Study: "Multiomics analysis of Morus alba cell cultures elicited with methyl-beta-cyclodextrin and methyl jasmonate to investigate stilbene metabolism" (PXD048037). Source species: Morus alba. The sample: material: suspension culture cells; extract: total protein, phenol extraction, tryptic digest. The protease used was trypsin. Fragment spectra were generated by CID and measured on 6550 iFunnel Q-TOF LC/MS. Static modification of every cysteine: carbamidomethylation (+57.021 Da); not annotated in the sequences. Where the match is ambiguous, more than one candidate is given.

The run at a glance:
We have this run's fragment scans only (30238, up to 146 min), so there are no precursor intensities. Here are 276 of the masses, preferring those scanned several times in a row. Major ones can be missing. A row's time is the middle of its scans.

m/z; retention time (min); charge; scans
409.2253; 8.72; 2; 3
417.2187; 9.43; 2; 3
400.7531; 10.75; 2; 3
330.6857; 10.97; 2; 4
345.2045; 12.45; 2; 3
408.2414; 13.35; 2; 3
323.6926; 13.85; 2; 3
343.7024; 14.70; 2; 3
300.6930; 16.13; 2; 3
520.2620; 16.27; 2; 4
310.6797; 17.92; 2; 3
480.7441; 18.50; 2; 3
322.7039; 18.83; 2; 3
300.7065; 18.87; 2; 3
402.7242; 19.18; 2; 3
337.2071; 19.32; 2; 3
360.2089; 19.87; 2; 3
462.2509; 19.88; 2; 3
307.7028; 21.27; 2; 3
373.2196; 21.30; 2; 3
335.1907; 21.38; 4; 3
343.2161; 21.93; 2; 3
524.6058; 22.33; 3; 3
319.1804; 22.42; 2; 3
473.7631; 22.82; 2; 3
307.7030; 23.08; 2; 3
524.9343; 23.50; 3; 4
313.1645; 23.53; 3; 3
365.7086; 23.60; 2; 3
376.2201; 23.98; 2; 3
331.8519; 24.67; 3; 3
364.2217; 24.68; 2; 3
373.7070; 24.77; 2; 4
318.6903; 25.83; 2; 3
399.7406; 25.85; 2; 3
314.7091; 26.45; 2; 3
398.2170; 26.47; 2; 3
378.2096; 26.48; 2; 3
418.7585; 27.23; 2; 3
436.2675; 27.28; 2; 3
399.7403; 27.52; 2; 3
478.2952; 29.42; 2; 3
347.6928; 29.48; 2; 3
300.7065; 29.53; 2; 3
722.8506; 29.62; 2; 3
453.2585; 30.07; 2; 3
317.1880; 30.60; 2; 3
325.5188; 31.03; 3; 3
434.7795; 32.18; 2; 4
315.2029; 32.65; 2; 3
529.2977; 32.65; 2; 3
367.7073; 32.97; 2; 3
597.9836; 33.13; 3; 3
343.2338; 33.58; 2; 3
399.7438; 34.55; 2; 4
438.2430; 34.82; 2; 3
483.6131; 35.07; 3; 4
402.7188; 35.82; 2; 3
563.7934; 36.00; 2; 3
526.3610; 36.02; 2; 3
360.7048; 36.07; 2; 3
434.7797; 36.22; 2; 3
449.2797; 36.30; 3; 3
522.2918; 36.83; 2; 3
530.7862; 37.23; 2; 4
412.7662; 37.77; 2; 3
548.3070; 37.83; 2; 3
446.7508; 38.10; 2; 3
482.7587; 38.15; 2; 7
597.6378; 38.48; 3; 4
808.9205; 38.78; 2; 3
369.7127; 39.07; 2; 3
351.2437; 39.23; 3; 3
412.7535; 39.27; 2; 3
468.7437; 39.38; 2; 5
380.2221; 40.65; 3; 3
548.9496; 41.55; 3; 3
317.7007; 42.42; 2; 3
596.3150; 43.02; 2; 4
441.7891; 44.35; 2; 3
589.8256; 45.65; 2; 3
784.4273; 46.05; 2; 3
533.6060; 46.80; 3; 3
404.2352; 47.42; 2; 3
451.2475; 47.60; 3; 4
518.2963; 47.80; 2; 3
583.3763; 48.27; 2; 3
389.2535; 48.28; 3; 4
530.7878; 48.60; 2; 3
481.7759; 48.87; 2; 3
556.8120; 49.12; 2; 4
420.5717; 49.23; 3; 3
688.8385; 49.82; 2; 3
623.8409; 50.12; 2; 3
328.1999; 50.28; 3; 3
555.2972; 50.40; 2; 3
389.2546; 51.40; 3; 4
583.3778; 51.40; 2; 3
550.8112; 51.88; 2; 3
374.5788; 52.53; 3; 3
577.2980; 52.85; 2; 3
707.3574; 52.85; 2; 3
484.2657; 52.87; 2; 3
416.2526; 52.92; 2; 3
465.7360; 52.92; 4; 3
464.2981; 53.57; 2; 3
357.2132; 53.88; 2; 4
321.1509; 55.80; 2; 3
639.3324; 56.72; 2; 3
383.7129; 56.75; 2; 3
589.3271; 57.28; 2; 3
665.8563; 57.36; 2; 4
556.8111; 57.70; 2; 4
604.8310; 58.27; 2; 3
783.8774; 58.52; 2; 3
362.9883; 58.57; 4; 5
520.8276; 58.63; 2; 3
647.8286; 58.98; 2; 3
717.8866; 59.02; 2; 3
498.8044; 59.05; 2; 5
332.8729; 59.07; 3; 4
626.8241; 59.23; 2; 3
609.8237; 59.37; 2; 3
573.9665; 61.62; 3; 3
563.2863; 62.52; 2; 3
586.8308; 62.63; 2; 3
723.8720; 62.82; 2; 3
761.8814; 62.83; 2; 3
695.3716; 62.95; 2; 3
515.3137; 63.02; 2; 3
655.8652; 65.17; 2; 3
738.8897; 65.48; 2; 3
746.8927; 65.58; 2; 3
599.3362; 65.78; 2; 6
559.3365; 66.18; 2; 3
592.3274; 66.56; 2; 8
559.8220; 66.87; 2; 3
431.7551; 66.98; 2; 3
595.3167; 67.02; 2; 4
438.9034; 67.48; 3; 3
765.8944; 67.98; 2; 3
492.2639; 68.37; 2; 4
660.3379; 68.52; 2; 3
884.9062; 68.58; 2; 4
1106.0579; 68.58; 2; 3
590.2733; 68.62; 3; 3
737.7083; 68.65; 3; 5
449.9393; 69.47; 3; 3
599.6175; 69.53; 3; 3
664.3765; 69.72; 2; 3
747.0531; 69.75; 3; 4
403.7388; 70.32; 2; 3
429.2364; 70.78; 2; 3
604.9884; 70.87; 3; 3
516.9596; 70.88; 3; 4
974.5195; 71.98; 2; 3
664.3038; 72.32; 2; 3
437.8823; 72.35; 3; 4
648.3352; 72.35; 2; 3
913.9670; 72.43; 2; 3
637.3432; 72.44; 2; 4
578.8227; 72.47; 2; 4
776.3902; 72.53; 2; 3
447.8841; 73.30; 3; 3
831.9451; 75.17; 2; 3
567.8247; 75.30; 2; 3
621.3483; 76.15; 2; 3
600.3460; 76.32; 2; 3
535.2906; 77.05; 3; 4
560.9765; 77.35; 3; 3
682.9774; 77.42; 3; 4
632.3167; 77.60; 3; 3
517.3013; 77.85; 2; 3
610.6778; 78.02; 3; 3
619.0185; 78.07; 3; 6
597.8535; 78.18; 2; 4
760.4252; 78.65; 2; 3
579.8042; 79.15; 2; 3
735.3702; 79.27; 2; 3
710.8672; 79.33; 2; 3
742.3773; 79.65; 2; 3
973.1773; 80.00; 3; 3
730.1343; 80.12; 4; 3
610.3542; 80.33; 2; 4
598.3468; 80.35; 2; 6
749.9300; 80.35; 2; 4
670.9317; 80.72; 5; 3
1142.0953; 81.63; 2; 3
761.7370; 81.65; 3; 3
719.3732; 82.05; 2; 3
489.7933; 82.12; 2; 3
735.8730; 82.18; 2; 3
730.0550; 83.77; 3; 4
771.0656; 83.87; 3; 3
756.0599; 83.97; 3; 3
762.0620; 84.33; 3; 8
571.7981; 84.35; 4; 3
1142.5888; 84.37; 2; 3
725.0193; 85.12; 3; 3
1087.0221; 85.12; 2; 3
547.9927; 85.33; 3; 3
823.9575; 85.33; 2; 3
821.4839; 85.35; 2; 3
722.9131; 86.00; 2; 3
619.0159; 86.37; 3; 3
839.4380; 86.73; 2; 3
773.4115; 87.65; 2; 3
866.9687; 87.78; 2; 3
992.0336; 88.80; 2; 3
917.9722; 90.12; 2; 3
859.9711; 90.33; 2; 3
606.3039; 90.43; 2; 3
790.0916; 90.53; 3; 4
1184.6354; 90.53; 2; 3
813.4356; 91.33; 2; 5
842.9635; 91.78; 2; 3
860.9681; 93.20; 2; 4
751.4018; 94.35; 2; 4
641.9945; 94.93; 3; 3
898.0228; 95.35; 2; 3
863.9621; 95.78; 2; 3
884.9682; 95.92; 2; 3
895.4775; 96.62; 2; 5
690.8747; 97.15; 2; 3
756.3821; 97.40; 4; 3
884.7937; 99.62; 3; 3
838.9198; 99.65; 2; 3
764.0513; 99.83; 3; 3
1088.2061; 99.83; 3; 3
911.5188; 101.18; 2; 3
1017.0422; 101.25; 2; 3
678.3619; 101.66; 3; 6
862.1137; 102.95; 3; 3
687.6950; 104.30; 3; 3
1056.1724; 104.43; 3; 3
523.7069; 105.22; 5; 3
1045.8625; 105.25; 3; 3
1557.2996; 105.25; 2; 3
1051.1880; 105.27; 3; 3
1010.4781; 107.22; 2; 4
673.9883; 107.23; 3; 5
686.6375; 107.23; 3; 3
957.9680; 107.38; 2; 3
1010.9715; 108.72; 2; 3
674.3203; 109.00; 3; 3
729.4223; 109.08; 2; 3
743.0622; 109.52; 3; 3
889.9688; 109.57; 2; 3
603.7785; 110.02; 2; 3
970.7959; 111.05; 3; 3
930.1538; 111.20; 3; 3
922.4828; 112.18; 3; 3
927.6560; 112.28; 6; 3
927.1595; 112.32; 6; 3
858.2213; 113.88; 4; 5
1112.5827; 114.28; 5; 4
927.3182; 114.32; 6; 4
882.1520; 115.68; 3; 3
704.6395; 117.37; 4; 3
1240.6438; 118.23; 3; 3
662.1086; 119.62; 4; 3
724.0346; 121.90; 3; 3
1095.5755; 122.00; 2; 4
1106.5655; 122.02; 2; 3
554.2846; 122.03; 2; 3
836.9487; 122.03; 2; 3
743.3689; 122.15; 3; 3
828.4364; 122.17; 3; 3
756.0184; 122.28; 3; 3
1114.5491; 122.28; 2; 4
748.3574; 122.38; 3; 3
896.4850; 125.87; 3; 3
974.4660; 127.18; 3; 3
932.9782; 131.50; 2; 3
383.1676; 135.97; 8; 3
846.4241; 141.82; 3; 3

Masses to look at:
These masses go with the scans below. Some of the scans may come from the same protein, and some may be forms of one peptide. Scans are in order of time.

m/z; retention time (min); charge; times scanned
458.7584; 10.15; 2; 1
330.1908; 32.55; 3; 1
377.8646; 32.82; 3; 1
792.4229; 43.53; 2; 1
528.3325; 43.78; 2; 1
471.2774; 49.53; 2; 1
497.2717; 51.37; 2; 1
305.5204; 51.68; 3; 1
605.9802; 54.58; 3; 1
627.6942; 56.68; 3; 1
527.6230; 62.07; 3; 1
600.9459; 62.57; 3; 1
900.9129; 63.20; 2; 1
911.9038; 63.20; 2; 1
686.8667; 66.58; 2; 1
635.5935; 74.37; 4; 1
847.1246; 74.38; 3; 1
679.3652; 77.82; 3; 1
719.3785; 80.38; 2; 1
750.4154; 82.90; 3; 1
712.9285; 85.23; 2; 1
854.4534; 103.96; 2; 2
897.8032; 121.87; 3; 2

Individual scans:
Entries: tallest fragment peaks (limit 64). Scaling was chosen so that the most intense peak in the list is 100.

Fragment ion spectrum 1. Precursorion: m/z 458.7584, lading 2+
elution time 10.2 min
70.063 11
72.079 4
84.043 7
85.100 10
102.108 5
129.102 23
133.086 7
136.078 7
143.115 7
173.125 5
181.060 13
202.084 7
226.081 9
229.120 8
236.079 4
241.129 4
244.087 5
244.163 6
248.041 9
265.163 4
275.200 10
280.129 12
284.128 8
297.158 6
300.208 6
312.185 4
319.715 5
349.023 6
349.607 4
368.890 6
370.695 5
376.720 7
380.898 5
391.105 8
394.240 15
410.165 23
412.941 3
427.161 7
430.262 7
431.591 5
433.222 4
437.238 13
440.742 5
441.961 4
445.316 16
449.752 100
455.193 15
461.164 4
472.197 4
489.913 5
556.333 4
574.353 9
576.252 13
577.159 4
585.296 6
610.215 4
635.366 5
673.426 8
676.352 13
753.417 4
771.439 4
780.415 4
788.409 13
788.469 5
Labelled peaks: 445.316 [y4+] | 574.353 [y5+ +E] | 673.426 [y6+ +V] | 394.240 [y7++ +N] | 472.197 [b4+] | 585.296 [b5+ +I] | 129.102 [y1-H2O+] | 226.081 [b2-H2O+] | 449.752 [prec-H2O++] | 72.079 [imm. V]
What it could be:
1. ENVEIGKK	confident, 98%
Source protein: Pectinesterase (L484_012896, W9S4J9, Morus notabilis)

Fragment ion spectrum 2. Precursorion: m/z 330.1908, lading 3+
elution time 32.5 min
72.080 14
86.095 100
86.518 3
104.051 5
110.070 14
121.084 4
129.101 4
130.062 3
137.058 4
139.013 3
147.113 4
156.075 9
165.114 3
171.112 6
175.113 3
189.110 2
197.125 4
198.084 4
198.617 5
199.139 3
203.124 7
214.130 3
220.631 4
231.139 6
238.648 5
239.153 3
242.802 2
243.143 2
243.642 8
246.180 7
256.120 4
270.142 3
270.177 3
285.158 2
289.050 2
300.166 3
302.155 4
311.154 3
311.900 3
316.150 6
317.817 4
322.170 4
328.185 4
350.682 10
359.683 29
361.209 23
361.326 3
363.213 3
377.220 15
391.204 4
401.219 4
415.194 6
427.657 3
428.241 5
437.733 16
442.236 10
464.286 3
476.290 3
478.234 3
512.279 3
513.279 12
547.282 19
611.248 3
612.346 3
Labelled peaks: 147.113 [y1+ +K] | 246.180 [y2+ +V] | 377.220 [y3+ +M] | 476.290 [y4+ +V] | 238.648 [y4++] | 214.130 [b2+ +GR] | 442.236 [b4+ +DL] | 513.279 [b5+ +A] | 612.346 [b6+ +V] | 129.101 [y1-H2O+] | 156.075 [b3-H2O++] | 171.112 [AV internal] | 302.155 [AVM internal] | 401.219 [AVMV internal] | 72.080 [imm. V] | 86.095 [imm. L/I] | 104.051 [imm. M]
What it could be:
1. GRDLAVMVK	confident, 98%
Source protein: Inosine-5'-monophosphate dehydrogenase (L484_019247, W9RD41, Morus notabilis)

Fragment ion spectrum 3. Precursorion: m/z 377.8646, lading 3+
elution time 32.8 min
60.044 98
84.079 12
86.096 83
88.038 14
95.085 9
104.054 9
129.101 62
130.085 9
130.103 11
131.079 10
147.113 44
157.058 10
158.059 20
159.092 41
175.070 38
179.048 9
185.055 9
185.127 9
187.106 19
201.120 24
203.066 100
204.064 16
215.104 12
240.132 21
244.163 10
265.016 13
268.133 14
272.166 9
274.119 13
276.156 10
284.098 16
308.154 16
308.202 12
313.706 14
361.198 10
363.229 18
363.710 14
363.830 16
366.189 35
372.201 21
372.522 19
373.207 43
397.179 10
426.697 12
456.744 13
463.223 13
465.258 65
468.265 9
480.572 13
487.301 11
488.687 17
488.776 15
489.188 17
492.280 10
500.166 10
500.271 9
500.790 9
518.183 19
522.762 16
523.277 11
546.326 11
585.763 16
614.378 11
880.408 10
Labelled peaks: 147.113 [y1+ +K] | 276.156 [y2+ +E] | 373.207 [y3+ +P] | 187.106 [y3++] | 614.378 [y5+ +KL] | 465.258 [y7++ +WE] | 522.762 [y8++ +D] | 203.066 [b2+ +SD] | 518.183 [b4+ +WE] | 129.101 [y1-H2O+] | 130.085 [y1-NH3+] | 363.710 [y6-NH3++] | 456.744 [y7-NH3++] | 185.055 [b2-H2O+] | 60.044 [a1+] | 175.070 [a2+] | 84.079 [imm. K-NH3] | 86.096 [imm. L/I] | 88.038 [imm. D] | 159.092 [imm. W]
What it could be:
1. SDWEKLPEK	fairly confident, 90%
Source protein: Inosine-5'-monophosphate dehydrogenase (L484_019247, W9RD41, Morus notabilis)

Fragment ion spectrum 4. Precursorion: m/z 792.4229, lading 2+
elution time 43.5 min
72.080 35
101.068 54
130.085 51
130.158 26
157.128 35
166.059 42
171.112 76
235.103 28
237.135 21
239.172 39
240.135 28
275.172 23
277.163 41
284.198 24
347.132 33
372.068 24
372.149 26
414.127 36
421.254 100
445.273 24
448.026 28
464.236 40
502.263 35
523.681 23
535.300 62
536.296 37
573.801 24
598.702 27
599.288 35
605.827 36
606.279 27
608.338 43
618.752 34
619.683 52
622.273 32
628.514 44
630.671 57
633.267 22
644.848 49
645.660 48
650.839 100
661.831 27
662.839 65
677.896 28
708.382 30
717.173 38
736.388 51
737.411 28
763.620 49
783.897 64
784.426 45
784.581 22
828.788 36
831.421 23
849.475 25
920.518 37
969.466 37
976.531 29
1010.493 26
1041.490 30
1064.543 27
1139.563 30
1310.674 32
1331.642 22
Labelled peaks: 275.172 [y2+ +QK] | 445.273 [y4+ +AV] | 608.338 [y5+ +Y] | 736.388 [y7+ +GA] | 849.475 [y8+ +L] | 920.518 [y9+ +A] | 650.839 [y12++ +HNE] | 284.198 [b3+ +IAV] | 421.254 [b4+ +H] | 535.300 [b5+ +N] | 976.531 [b10+] | 1139.563 [b11+ +Y] | 130.085 [y1-NH3+] | 573.801 [y11-NH3++] | 831.421 [b8-NH3+] | 72.080 [imm. V]
What it could be:
1. IAVHNEALGAYAVQK	fairly confident, 90%
Source protein: Single-stranded DNA-binding protein (L484_006897, W9S301, Morus notabilis)

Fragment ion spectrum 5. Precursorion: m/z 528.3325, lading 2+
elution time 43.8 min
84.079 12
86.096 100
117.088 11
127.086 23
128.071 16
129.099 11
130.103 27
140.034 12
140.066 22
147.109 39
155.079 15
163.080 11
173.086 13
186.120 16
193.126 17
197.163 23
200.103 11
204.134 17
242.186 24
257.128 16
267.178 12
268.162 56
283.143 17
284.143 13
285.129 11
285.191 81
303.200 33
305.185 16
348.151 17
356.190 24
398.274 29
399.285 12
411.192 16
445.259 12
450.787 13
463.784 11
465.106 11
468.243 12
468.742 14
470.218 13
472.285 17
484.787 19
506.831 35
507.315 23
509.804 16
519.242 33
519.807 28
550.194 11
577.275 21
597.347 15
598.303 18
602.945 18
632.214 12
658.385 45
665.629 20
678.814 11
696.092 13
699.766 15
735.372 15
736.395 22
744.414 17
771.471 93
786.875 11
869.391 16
Labelled peaks: 204.134 [y2+ +GK] | 303.200 [y3+ +V] | 658.385 [y7+] | 771.471 [y8+ +I] | 285.191 [b2+ +LK[Carbamyl]] | 398.274 [b3+ +I] | 267.178 [b2-H2O+] | 268.162 [b2-NH3+] | 356.190 [AQGV internal] | 84.079 [imm. K-NH3] | 86.096 [imm. L/I]
What it could be:
1. LK[Carbamyl]IAQGVVGK	doubtful, 35%
Source protein: Inosine-5'-monophosphate dehydrogenase (L484_019247, W9RD41, Morus notabilis), if the peptide is right

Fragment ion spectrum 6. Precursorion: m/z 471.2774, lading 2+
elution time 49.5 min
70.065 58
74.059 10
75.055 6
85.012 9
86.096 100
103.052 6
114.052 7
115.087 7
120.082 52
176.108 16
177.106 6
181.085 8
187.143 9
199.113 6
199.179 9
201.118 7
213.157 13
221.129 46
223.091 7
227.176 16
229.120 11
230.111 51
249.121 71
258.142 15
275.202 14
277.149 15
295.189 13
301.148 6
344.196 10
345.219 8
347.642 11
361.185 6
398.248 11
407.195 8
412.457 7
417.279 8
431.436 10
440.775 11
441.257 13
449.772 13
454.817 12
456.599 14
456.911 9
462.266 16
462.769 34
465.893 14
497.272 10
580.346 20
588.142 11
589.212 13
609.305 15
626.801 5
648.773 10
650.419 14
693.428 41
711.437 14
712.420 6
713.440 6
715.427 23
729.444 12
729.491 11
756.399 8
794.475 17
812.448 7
Labelled peaks: 417.279 [y3+ +VKK[Carbamyl]] | 580.346 [y4+ +Y] | 693.428 [y5+ +I] | 794.475 [y6+ +T] | 249.121 [b2+ +FT] | 344.196 [b3-H2O+] | 221.129 [a2+] | 462.266 [prec-H2O++] | 462.769 [prec-NH3++] | 74.059 [imm. T] | 86.096 [imm. L/I] | 120.082 [imm. F]
What it could be:
1. FTIYVKK[Carbamyl]	tentative, 60%
2. FTIYVK[Carbamyl]K	doubtful, 30%
Same sequence; the site is what is uncertain.
Source protein: Pectinesterase (L484_012896, W9S4J9, Morus notabilis)

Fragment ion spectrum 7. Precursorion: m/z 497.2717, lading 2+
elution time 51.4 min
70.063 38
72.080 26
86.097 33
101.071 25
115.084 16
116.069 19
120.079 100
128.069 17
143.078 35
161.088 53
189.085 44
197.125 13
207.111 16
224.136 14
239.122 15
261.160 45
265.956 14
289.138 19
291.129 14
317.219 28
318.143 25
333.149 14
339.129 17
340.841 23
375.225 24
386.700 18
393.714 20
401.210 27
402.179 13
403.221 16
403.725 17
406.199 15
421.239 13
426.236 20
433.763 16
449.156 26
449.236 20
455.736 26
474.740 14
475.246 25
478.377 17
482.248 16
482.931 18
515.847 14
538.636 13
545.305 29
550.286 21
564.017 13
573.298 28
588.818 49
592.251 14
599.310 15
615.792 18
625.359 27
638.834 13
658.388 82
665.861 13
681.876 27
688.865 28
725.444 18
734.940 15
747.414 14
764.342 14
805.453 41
Labelled peaks: 545.305 [y4+] | 658.388 [y5+ +L] | 805.453 [y6+ +F] | 189.085 [b2+ +ST] | 449.236 [b4+ +FL] | 318.143 [b3-H2O+] | 86.097 [imm. L/I] | 101.071 [imm. Q] | 120.079 [imm. F]
What it could be:
1. STFLELQR	fairly confident, 90%
Source protein: Actin-depolymerizing factor (L484_021423, W9SE02, Morus notabilis)

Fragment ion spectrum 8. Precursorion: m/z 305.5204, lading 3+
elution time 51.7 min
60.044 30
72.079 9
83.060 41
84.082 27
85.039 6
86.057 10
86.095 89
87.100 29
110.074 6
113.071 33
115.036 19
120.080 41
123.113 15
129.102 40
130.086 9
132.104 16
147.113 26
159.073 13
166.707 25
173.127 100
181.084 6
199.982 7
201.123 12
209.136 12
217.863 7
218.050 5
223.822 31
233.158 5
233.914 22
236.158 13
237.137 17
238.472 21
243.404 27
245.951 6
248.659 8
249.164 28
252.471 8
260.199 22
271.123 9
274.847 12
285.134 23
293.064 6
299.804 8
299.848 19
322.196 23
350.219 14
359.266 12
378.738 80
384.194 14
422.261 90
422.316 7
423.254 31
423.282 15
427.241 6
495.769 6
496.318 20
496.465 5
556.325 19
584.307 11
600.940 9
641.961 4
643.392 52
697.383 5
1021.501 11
Labelled peaks: 147.113 [y1+ +K] | 260.199 [y2+ +L] | 359.266 [y3+ +V] | 496.318 [y4+ +H] | 643.392 [y5+ +F] | 322.196 [y5++] | 378.738 [y6++ +L] | 422.261 [y7++ +S] | 159.073 [b2+ +AS] | 129.102 [y1-H2O+] | 130.086 [y1-NH3+] | 299.848 [prec-NH3+++] | 350.219 [HVL internal] | 60.044 [imm. S] | 72.079 [imm. V] | 84.082 [imm. K-NH3] | 86.095 [imm. L/I] | 110.074 [imm. H] | 120.080 [imm. F]
What it could be:
1. ASLFHVLK	confident, 99%
Source protein: Ubiquinone biosynthesis protein (L484_003546, W9RUP4, Morus notabilis)

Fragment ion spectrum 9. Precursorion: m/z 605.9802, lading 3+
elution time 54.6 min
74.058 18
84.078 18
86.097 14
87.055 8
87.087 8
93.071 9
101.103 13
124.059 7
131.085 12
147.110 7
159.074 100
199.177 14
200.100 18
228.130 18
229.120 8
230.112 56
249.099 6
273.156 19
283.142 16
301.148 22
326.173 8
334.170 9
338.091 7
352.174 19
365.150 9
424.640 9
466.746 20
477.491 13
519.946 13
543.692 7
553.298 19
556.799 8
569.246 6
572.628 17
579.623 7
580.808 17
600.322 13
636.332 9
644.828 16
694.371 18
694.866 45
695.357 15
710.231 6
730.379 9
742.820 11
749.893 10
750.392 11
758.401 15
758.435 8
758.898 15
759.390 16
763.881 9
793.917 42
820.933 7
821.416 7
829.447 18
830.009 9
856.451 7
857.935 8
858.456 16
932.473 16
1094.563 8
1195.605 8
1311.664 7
Labelled peaks: no ion series assigned
What it could be: no peptide assigned

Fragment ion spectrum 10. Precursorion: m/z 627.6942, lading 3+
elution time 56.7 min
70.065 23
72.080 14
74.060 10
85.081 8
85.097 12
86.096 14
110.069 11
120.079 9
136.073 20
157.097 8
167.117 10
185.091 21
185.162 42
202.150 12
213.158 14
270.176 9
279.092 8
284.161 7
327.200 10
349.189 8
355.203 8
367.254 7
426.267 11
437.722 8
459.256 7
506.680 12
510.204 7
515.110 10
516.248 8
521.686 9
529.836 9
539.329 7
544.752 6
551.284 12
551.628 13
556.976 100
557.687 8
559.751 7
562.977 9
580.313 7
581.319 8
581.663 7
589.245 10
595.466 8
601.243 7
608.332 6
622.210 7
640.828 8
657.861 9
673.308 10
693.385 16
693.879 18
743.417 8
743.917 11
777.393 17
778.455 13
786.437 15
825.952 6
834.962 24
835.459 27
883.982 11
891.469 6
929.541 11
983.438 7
Labelled peaks: 778.455 [y7+] | 608.332 [y11++] | 693.385 [y13++ +AV] | 786.437 [y15++ +SV] | 834.962 [y16++ +P] | 556.976 [y16+++] | 213.158 [b2+ +LV] | 657.861 [b13++] | 825.952 [y16-H2O++] | 185.162 [a2+] | 284.161 [VPS internal] | 70.065 [imm. P] | 72.080 [imm. V] | 74.060 [imm. T] | 86.096 [imm. L/I] | 110.069 [imm. H] | 835.459 [y16++ M+1]
What it could be:
1. LVPSVAVQTAHPNPVVPR	fairly confident, 90%
Source protein: AT hook motif-containing protein (L484_017834, W9QQE9, Morus notabilis)

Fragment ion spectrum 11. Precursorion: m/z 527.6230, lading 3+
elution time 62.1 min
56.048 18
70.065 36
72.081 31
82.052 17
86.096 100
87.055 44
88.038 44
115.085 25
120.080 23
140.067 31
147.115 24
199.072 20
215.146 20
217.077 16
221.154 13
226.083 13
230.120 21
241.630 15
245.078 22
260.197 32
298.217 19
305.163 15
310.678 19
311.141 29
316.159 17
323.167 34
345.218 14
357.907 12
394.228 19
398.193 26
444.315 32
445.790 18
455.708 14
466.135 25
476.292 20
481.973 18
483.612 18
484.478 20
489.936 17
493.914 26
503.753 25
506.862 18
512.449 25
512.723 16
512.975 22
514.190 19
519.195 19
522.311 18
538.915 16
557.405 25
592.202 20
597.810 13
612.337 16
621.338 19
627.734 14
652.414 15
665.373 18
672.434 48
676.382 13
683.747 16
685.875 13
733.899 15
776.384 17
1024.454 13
Labelled peaks: 147.115 [y1+ +K] | 260.197 [y2+ +L] | 444.315 [y4+ +AL] | 557.405 [y5+ +I] | 672.434 [y6+ +D] | 394.228 [y7++ +D] | 621.338 [y11++] | 733.899 [y13++ +PK] | 665.373 [b6+] | 1024.454 [b9+ +EDD] | 512.723 [b9++] | 612.337 [y11-H2O++] | 676.382 [y12-H2O++] | 323.167 [b3-NH3+] | 776.384 [b7-H2O+] | 87.055 [a1+] | 70.065 [imm. P] | 86.096 [imm. L/I] | 88.038 [imm. D]
What it could be:
1. NPKPLDEDDIALLK	confident, 99%
Source protein: 26S protease regulatory subunit 7 (L484_017980, W9R261, Morus notabilis)

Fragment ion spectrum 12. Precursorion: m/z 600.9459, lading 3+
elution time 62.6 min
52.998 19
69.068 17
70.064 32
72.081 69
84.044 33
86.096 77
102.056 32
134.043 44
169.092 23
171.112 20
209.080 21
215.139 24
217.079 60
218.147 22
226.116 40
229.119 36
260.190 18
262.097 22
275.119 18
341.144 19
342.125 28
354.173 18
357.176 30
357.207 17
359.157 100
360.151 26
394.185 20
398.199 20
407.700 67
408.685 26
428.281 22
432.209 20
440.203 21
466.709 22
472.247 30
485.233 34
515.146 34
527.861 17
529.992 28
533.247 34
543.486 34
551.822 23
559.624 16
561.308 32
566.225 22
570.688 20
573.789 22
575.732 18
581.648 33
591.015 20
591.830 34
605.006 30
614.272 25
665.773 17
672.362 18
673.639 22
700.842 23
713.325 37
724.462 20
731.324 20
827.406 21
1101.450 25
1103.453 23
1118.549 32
Labelled peaks: 134.043 [y1+ +D] | 359.157 [y3+ +PQ] | 472.247 [y4+ +I] | 229.119 [b2+ +DL] | 357.176 [b3+ +Q] | 485.233 [b4+ +Q] | 614.272 [b5+ +E] | 1101.450 [b10+] | 341.144 [y3-H2O+] | 342.125 [y3-NH3+] | 70.064 [imm. P] | 72.081 [imm. V] | 84.044 [imm. E-H2O] | 86.096 [imm. L/I] | 102.056 [imm. E]
What it could be:
1. DLQQEVTDGDVEIPQD	confident, 99%
Source protein: 60S ribosomal protein L12 (L484_007651, W9R6G5, Morus notabilis)

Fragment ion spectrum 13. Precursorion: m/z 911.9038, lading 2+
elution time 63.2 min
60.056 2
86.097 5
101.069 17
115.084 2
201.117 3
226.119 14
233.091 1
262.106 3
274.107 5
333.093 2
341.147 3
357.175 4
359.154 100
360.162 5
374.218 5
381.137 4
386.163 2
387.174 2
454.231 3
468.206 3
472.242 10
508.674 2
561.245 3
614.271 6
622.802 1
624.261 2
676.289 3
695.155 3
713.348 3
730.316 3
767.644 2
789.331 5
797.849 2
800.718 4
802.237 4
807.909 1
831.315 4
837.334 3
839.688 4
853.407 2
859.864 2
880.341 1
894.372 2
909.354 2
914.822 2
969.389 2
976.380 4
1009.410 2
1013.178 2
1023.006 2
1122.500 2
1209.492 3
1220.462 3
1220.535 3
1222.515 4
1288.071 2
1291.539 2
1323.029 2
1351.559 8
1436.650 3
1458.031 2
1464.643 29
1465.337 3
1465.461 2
Relative to scan 12, this peptide measures about 21.98 Da heavier. Shared peaks include that scan's b3+, b5+, y3+ and y4+.
Labelled peaks: 262.106 [y2+ +QD] | 359.154 [y3+ +P] | 472.242 [y4+ +I] | 894.372 [y8+] | 1009.410 [y9+ +D] | 357.175 [b3+ +DLQ] | 614.271 [b5+ +QE] | 713.348 [b6+ +V] | 1222.515 [b11+] | 1351.559 [b12+ +E] | 1464.643 [b13+ +I] | 341.147 [y3-H2O+] | 454.231 [y4-H2O+] | 468.206 [b4-NH3+] | 1436.650 [a13+] | 226.119 [PQ internal] | 386.163 [QQE internal] | 86.097 [imm. L/I]
What it could be:
1. DLQQEVTDGDVEIPQD with a sodium ion in place of a proton (+21.982 Da) (unlocalised)	fairly confident, 90%
Source protein: 60S ribosomal protein L12 (L484_007651, W9R6G5, Morus notabilis)

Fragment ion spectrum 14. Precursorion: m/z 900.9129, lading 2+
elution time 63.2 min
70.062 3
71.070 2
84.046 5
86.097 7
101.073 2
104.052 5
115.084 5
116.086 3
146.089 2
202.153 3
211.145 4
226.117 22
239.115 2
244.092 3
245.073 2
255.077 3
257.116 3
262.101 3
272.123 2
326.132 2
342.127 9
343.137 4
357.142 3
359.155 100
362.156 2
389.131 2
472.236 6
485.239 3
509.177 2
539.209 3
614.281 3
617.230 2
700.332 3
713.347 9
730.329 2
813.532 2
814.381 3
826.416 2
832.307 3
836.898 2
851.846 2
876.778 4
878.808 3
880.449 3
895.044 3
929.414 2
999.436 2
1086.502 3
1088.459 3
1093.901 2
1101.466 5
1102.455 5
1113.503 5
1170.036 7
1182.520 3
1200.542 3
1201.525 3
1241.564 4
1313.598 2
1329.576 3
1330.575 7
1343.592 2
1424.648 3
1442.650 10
The same neutral mass as scan 12, at another charge. Shared peaks include scan 12's b4+, b5+, b10+, y3+ and y4+.
Labelled peaks: 262.101 [y2+ +QD] | 359.155 [y3+ +P] | 472.236 [y4+ +I] | 1088.459 [y10+] | 485.239 [b4+] | 614.281 [b5+ +E] | 713.347 [b6+ +V] | 814.381 [b7+ +T] | 929.414 [b8+ +D] | 1101.466 [b10+ +GD] | 1200.542 [b11+ +V] | 1329.576 [b12+ +E] | 1442.650 [b13+ +I] | 244.092 [y2-H2O+] | 245.073 [y2-NH3+] | 342.127 [y3-NH3+] | 1182.520 [b11-H2O+] | 1424.648 [b13-H2O+] | 211.145 [IP internal] | 226.117 [PQ internal] | 272.123 [GDV internal] | 389.131 [TDGD internal] | 70.062 [imm. P] | 86.097 [imm. L/I]
What it could be:
1. DLQQEVTDGDVEIPQD	confident, 99%
Source protein: 60S ribosomal protein L12 (L484_007651, W9R6G5, Morus notabilis)

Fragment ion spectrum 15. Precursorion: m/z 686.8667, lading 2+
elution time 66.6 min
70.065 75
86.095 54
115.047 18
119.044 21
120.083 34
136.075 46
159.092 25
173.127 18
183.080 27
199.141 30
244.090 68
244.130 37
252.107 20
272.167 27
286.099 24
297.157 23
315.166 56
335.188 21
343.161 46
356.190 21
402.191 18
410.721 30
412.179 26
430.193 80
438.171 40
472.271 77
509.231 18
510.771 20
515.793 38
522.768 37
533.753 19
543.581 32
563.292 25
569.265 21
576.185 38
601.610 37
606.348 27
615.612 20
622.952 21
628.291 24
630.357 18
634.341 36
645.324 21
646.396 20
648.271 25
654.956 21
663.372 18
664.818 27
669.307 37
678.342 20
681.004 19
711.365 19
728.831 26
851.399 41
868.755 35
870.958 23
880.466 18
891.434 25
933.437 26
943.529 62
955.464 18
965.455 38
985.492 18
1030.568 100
Labelled peaks: 272.167 [y2+ +PR] | 563.292 [y5+ +GSF] | 943.529 [y9+] | 472.271 [y9++] | 1030.568 [y10+ +S] | 515.793 [y10++] | 244.090 [b3+ +DAG] | 343.161 [b4+ +V] | 430.193 [b5+ +S] | 711.365 [b8+ +PAI] | 412.179 [b5-H2O+] | 509.231 [b6-H2O+] | 315.166 [a4+] | 678.342 [prec-NH3++] | 244.130 [GVS internal] | 70.065 [imm. P] | 86.095 [imm. L/I] | 120.083 [imm. F]
What it could be:
1. DAGVSPAIVGSFPR	fairly confident, 90%
Source protein: Ubiquinone biosynthesis protein (L484_003546, W9RUP4, Morus notabilis)

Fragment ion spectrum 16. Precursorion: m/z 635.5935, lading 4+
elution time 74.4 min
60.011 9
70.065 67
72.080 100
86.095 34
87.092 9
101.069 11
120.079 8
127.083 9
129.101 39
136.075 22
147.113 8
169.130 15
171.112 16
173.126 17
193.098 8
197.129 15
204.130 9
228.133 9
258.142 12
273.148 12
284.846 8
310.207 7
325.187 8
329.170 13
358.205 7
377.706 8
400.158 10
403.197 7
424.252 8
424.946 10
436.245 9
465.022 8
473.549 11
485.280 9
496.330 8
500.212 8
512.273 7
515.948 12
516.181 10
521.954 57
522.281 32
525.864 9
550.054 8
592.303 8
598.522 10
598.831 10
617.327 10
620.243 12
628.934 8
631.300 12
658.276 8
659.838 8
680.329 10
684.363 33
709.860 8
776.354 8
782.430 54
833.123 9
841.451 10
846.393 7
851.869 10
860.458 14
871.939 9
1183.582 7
Labelled peaks: 147.113 [y1+ +K] | 496.330 [y4+ +HIV] | 841.451 [y8+] | 592.303 [y12++] | 684.363 [y14++ +IA] | 782.430 [y16++ +PV] | 521.954 [y16+++] | 860.458 [y18++ +GV] | 171.112 [b2+ +VA] | 258.142 [b3+ +S] | 129.101 [y1-H2O+] | 424.252 [b5-H2O+] | 197.129 [VP internal] | 228.133 [GGI internal] | 70.065 [imm. P] | 72.080 [imm. V] | 86.095 [imm. L/I] | 101.069 [imm. Q] | 136.075 [imm. Y]
What it could be:
1. VASIASQYGVPVIADGGISNSGHIVK	fairly confident, 90%
Source protein: Inosine-5'-monophosphate dehydrogenase (L484_019247, W9RD41, Morus notabilis)

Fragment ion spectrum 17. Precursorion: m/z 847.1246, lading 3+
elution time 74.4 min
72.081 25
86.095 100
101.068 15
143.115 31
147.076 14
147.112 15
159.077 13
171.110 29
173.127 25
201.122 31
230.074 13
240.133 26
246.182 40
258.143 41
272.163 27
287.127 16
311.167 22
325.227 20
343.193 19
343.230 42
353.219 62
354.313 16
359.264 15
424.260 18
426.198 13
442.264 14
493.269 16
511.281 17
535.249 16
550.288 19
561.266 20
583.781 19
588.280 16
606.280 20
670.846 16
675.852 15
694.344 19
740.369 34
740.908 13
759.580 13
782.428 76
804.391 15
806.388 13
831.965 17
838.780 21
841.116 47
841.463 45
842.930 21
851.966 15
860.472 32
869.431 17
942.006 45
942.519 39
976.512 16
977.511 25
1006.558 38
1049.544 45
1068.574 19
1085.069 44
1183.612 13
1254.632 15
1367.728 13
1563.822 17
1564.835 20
Same neutral mass as scan 16, at another charge and at about the same time. Shared peaks include scan 16's b2+, b3+, y1+, y8+, y16++ and y18++.
Labelled peaks: 147.112 [y1+ +K] | 246.182 [y2+ +V] | 359.264 [y3+ +I] | 841.463 [y8+] | 1068.574 [y11+ +GGI] | 1183.612 [y12+ +D] | 1254.632 [y13+ +A] | 1367.728 [y14+ +I] | 1563.822 [y16+ +PV] | 782.428 [y16++] | 831.965 [y17++ +V] | 860.472 [y18++ +G] | 942.006 [y19++ +Y] | 1049.544 [y21++ +SQ] | 1085.069 [y22++ +A] | 171.110 [b2+ +VA] | 258.143 [b3+ +S] | 442.264 [b5+ +IA] | 976.512 [b10+] | 675.852 [y14-NH3++] | 851.966 [y18-NH3++] | 240.133 [b3-H2O+] | 353.219 [b4-H2O+] | 424.260 [b5-H2O+] | 511.281 [b6-H2O+] | 841.116 [prec-H2O+++] | 159.077 [AS internal] | 173.127 [SI-CO internal] | 201.122 [SI internal] | 72.081 [imm. V] | 86.095 [imm. L/I] | 1564.835 [y16+ M+1]
What it could be:
1. VASIASQYGVPVIADGGISNSGHIVK	confident, 99%
Source protein: Inosine-5'-monophosphate dehydrogenase (L484_019247, W9RD41, Morus notabilis)

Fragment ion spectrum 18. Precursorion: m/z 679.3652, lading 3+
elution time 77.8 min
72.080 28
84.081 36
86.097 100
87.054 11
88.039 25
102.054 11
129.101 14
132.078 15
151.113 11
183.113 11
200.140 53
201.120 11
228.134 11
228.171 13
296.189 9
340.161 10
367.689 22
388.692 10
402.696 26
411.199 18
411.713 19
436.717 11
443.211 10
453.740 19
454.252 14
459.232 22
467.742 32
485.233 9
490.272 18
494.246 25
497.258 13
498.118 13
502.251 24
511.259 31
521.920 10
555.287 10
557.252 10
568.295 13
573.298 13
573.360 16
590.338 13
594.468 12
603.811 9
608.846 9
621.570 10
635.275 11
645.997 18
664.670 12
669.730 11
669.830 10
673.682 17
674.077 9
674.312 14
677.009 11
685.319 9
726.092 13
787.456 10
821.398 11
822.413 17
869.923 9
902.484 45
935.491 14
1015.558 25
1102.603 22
Labelled peaks: 573.360 [y5+] | 787.456 [y7+ +DV] | 902.484 [y8+ +D] | 1015.558 [y9+ +L] | 1102.603 [y10+ +S] | 228.134 [b2+ +NI] | 821.398 [b7+] | 411.199 [b7++] | 467.742 [b8++ +I] | 511.259 [b9++ +S] | 129.101 [y1-H2O+] | 201.120 [y2-NH3+] | 402.696 [b7-NH3++] | 459.232 [b8-NH3++] | 502.251 [b9-H2O++] | 674.312 [b12-NH3++] | 87.054 [a1+] | 200.140 [a2+] | 673.682 [prec-NH3+++] | 443.211 [LDDV internal] | 72.080 [imm. V] | 84.081 [imm. K-NH3] | 86.097 [imm. L/I] | 88.039 [imm. D] | 102.054 [imm. E]
What it could be:
1. NIK[Carbamyl]HNGNISLDDVIEIAK	doubtful, 35%
Source protein: 60S ribosomal protein L12 (L484_007651, W9R6G5, Morus notabilis), if the peptide is right

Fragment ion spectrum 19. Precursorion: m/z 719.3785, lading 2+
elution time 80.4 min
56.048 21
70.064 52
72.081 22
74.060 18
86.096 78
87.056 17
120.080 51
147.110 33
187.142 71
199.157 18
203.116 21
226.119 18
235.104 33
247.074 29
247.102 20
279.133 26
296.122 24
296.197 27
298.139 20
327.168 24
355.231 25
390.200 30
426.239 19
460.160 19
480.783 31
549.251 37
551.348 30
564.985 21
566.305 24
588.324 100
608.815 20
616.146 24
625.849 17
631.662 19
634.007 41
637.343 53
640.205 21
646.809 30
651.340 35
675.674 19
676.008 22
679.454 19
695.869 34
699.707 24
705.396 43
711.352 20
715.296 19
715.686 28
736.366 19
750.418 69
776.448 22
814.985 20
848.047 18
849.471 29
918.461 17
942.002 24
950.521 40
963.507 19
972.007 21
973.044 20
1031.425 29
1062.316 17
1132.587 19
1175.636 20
Labelled peaks: 651.340 [y5+] | 750.418 [y6+ +V] | 849.471 [y7+ +V] | 1175.636 [y10+ +PTQ] | 588.324 [y10++] | 235.104 [a2+] | 70.064 [imm. P] | 72.081 [imm. V] | 74.060 [imm. T] | 120.080 [imm. F]
What it could be:
1. FDPTQVVDVYVR	fairly confident, 90%
Source protein: 60S ribosomal protein L12 (L484_007651, W9R6G5, Morus notabilis)

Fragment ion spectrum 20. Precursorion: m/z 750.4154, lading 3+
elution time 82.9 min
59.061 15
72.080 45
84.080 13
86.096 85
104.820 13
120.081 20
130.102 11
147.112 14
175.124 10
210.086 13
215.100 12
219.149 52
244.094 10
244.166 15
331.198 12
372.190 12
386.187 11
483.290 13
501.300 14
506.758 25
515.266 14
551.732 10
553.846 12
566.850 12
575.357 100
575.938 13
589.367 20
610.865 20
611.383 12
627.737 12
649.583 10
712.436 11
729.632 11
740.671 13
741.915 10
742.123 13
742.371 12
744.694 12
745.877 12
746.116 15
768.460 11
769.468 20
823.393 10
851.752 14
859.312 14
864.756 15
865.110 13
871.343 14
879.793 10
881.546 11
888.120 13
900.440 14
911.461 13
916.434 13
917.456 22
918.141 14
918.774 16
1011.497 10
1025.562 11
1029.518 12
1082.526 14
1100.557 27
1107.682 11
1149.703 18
Labelled peaks: 147.112 [y1+ +K] | 244.166 [y2+ +P] | 331.198 [y3+ +S] | 501.300 [y5+ +GL] | 768.460 [y8+ +GPL] | 881.546 [y9+ +I] | 1149.703 [y11+ +PK[Carbamyl]] | 575.357 [y11++] | 610.865 [y12++ +A] | 742.371 [b9+] | 916.434 [b11+ +SS] | 1029.518 [b12+ +L] | 1100.557 [b13+ +A] | 483.290 [y5-H2O+] | 1011.497 [b12-H2O+] | 244.094 [GGE internal] | 72.080 [imm. V] | 84.080 [imm. K-NH3] | 86.096 [imm. L/I]
What it could be:
1. VTGGEVGAASSLAPK[Carbamyl]IGPLGLSPK	tentative, 40%
Source protein: 60S ribosomal protein L12 (L484_007651, W9R6G5, Morus notabilis), if the peptide is right

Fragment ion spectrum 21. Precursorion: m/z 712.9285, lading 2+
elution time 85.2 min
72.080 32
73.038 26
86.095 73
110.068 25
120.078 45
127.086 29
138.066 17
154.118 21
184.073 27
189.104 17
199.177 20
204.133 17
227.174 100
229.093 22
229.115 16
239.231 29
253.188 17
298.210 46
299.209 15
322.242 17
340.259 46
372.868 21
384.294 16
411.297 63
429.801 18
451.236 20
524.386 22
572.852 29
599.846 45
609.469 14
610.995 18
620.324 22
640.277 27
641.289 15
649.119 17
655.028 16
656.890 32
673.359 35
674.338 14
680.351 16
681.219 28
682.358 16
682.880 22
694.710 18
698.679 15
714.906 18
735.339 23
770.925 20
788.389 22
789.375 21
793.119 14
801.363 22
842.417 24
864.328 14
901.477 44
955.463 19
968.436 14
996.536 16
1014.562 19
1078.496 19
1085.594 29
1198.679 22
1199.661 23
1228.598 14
Labelled peaks: 204.133 [y2+ +GK] | 673.359 [y6+] | 788.389 [y7+ +D] | 901.477 [y8+ +L] | 451.236 [y8++] | 1014.562 [y9+ +I] | 1085.594 [y10+ +A] | 1198.679 [y11+ +L] | 599.846 [y11++] | 227.174 [b2+ +LI] | 340.259 [b3+ +L] | 411.297 [b4+ +A] | 524.386 [b5+ +I] | 299.209 [y3-H2O+] | 996.536 [y9-H2O+] | 199.177 [a2+] | 298.210 [ILA internal] | 86.095 [imm. L/I]
What it could be:
1. LILAILDNQNLGK	confident, 99%
Source protein: SS18 N-terminal domain-containing protein (L484_023442, W9S2C4, Morus notabilis)

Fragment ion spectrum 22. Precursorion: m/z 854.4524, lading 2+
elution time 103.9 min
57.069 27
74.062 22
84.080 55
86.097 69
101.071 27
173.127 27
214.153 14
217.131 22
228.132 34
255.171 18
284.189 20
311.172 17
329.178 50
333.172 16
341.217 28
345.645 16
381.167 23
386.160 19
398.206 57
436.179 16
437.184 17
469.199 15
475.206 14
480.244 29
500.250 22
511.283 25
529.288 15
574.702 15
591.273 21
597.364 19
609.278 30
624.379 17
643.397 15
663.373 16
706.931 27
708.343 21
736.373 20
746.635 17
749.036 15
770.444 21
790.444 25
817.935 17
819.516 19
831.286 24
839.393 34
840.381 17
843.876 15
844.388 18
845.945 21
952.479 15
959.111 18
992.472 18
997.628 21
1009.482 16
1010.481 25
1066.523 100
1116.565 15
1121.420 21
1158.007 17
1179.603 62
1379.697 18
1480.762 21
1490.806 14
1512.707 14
Labelled peaks: no ion series assigned
What it could be: no peptide assigned

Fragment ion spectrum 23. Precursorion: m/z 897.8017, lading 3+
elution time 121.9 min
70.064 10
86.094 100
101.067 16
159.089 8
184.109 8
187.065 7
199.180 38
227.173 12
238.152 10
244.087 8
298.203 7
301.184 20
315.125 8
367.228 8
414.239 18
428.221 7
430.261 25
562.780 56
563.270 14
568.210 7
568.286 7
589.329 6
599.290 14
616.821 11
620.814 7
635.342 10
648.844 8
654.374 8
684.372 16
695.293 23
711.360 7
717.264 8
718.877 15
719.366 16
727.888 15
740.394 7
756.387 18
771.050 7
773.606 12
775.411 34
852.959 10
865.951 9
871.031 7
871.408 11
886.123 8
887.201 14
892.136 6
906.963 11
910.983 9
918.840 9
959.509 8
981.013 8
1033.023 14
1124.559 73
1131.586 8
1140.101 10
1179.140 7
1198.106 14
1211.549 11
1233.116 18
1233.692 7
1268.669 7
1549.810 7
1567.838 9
Labelled peaks: no ion series assigned
What it could be: no reliable match

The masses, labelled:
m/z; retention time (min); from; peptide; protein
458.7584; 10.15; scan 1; ENVEIGKK; Pectinesterase (W9S4J9)
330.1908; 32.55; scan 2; GRDLAVMVK; Inosine-5'-monophosphate dehydrogenase (W9RD41)
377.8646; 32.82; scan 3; SDWEKLPEK; Inosine-5'-monophosphate dehydrogenase (W9RD41)
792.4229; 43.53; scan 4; IAVHNEALGAYAVQK; Single-stranded DNA-binding protein (W9S301)
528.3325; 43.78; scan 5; LK[Carbamyl]IAQGVVGK (only a guess); Inosine-5'-monophosphate dehydrogenase (W9RD41), if the peptide is right
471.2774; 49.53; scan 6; FTIYVKK[Carbamyl] (site uncertain); Pectinesterase (W9S4J9)
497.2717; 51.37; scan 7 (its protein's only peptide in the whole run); STFLELQR; Actin-depolymerizing factor (W9SE02) (rests on one peptide)
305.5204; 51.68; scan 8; ASLFHVLK; Ubiquinone biosynthesis protein (W9RUP4)
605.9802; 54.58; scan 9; unlabelled; -
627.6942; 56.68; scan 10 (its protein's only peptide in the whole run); LVPSVAVQTAHPNPVVPR; AT hook motif-containing protein (W9QQE9) (rests on one peptide)
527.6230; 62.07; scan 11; NPKPLDEDDIALLK; 26S protease regulatory subunit 7 (W9R261)
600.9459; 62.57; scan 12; DLQQEVTDGDVEIPQD; 60S ribosomal protein L12 (W9R6G5)
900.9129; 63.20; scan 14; DLQQEVTDGDVEIPQD; 60S ribosomal protein L12 (W9R6G5)
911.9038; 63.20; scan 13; DLQQEVTDGDVEIPQD with a sodium ion in place of a proton (+21.982 Da); the site is not settled; 60S ribosomal protein L12 (W9R6G5)
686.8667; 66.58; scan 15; DAGVSPAIVGSFPR; Ubiquinone biosynthesis protein (W9RUP4)
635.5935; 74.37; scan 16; VASIASQYGVPVIADGGISNSGHIVK; Inosine-5'-monophosphate dehydrogenase (W9RD41)
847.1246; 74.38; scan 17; VASIASQYGVPVIADGGISNSGHIVK; Inosine-5'-monophosphate dehydrogenase (W9RD41)
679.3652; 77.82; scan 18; NIK[Carbamyl]HNGNISLDDVIEIAK (only a guess); 60S ribosomal protein L12 (W9R6G5), if the peptide is right
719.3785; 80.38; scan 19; FDPTQVVDVYVR; 60S ribosomal protein L12 (W9R6G5)
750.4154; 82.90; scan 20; VTGGEVGAASSLAPK[Carbamyl]IGPLGLSPK (only a guess); 60S ribosomal protein L12 (W9R6G5), if the peptide is right
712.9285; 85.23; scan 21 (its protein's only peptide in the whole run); LILAILDNQNLGK; SS18 N-terminal domain-containing protein (W9S2C4) (rests on one peptide)
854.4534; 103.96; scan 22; unlabelled; -
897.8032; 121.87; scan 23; unlabelled; -

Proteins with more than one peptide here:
- Scans 1 and 6: 2 peptides of Pectinesterase (L484_012896, W9S4J9, Morus notabilis). These scans cover residues 270-276 and 281-288 of its 552 residues.
- Scans 2, 3, 16 and 17: 3 peptides of Inosine-5'-monophosphate dehydrogenase (L484_019247, W9RD41, Morus notabilis). These scans cover residues 151-159, 191-199 and 338-363 of its 500 residues. Scan 5 may belong here too.
- Scans 8 and 15: 2 peptides of Ubiquinone biosynthesis protein (L484_003546, W9RUP4, Morus notabilis). These scans cover residues 102-109 and 123-136 of its 305 residues.
- Scans 12, 13, 14 and 19: 2 peptides of 60S ribosomal protein L12 (L484_007651, W9R6G5, Morus notabilis). These scans cover residues 5-16 and 151-166 of its 166 residues. Scans 18 and 20 may belong here too.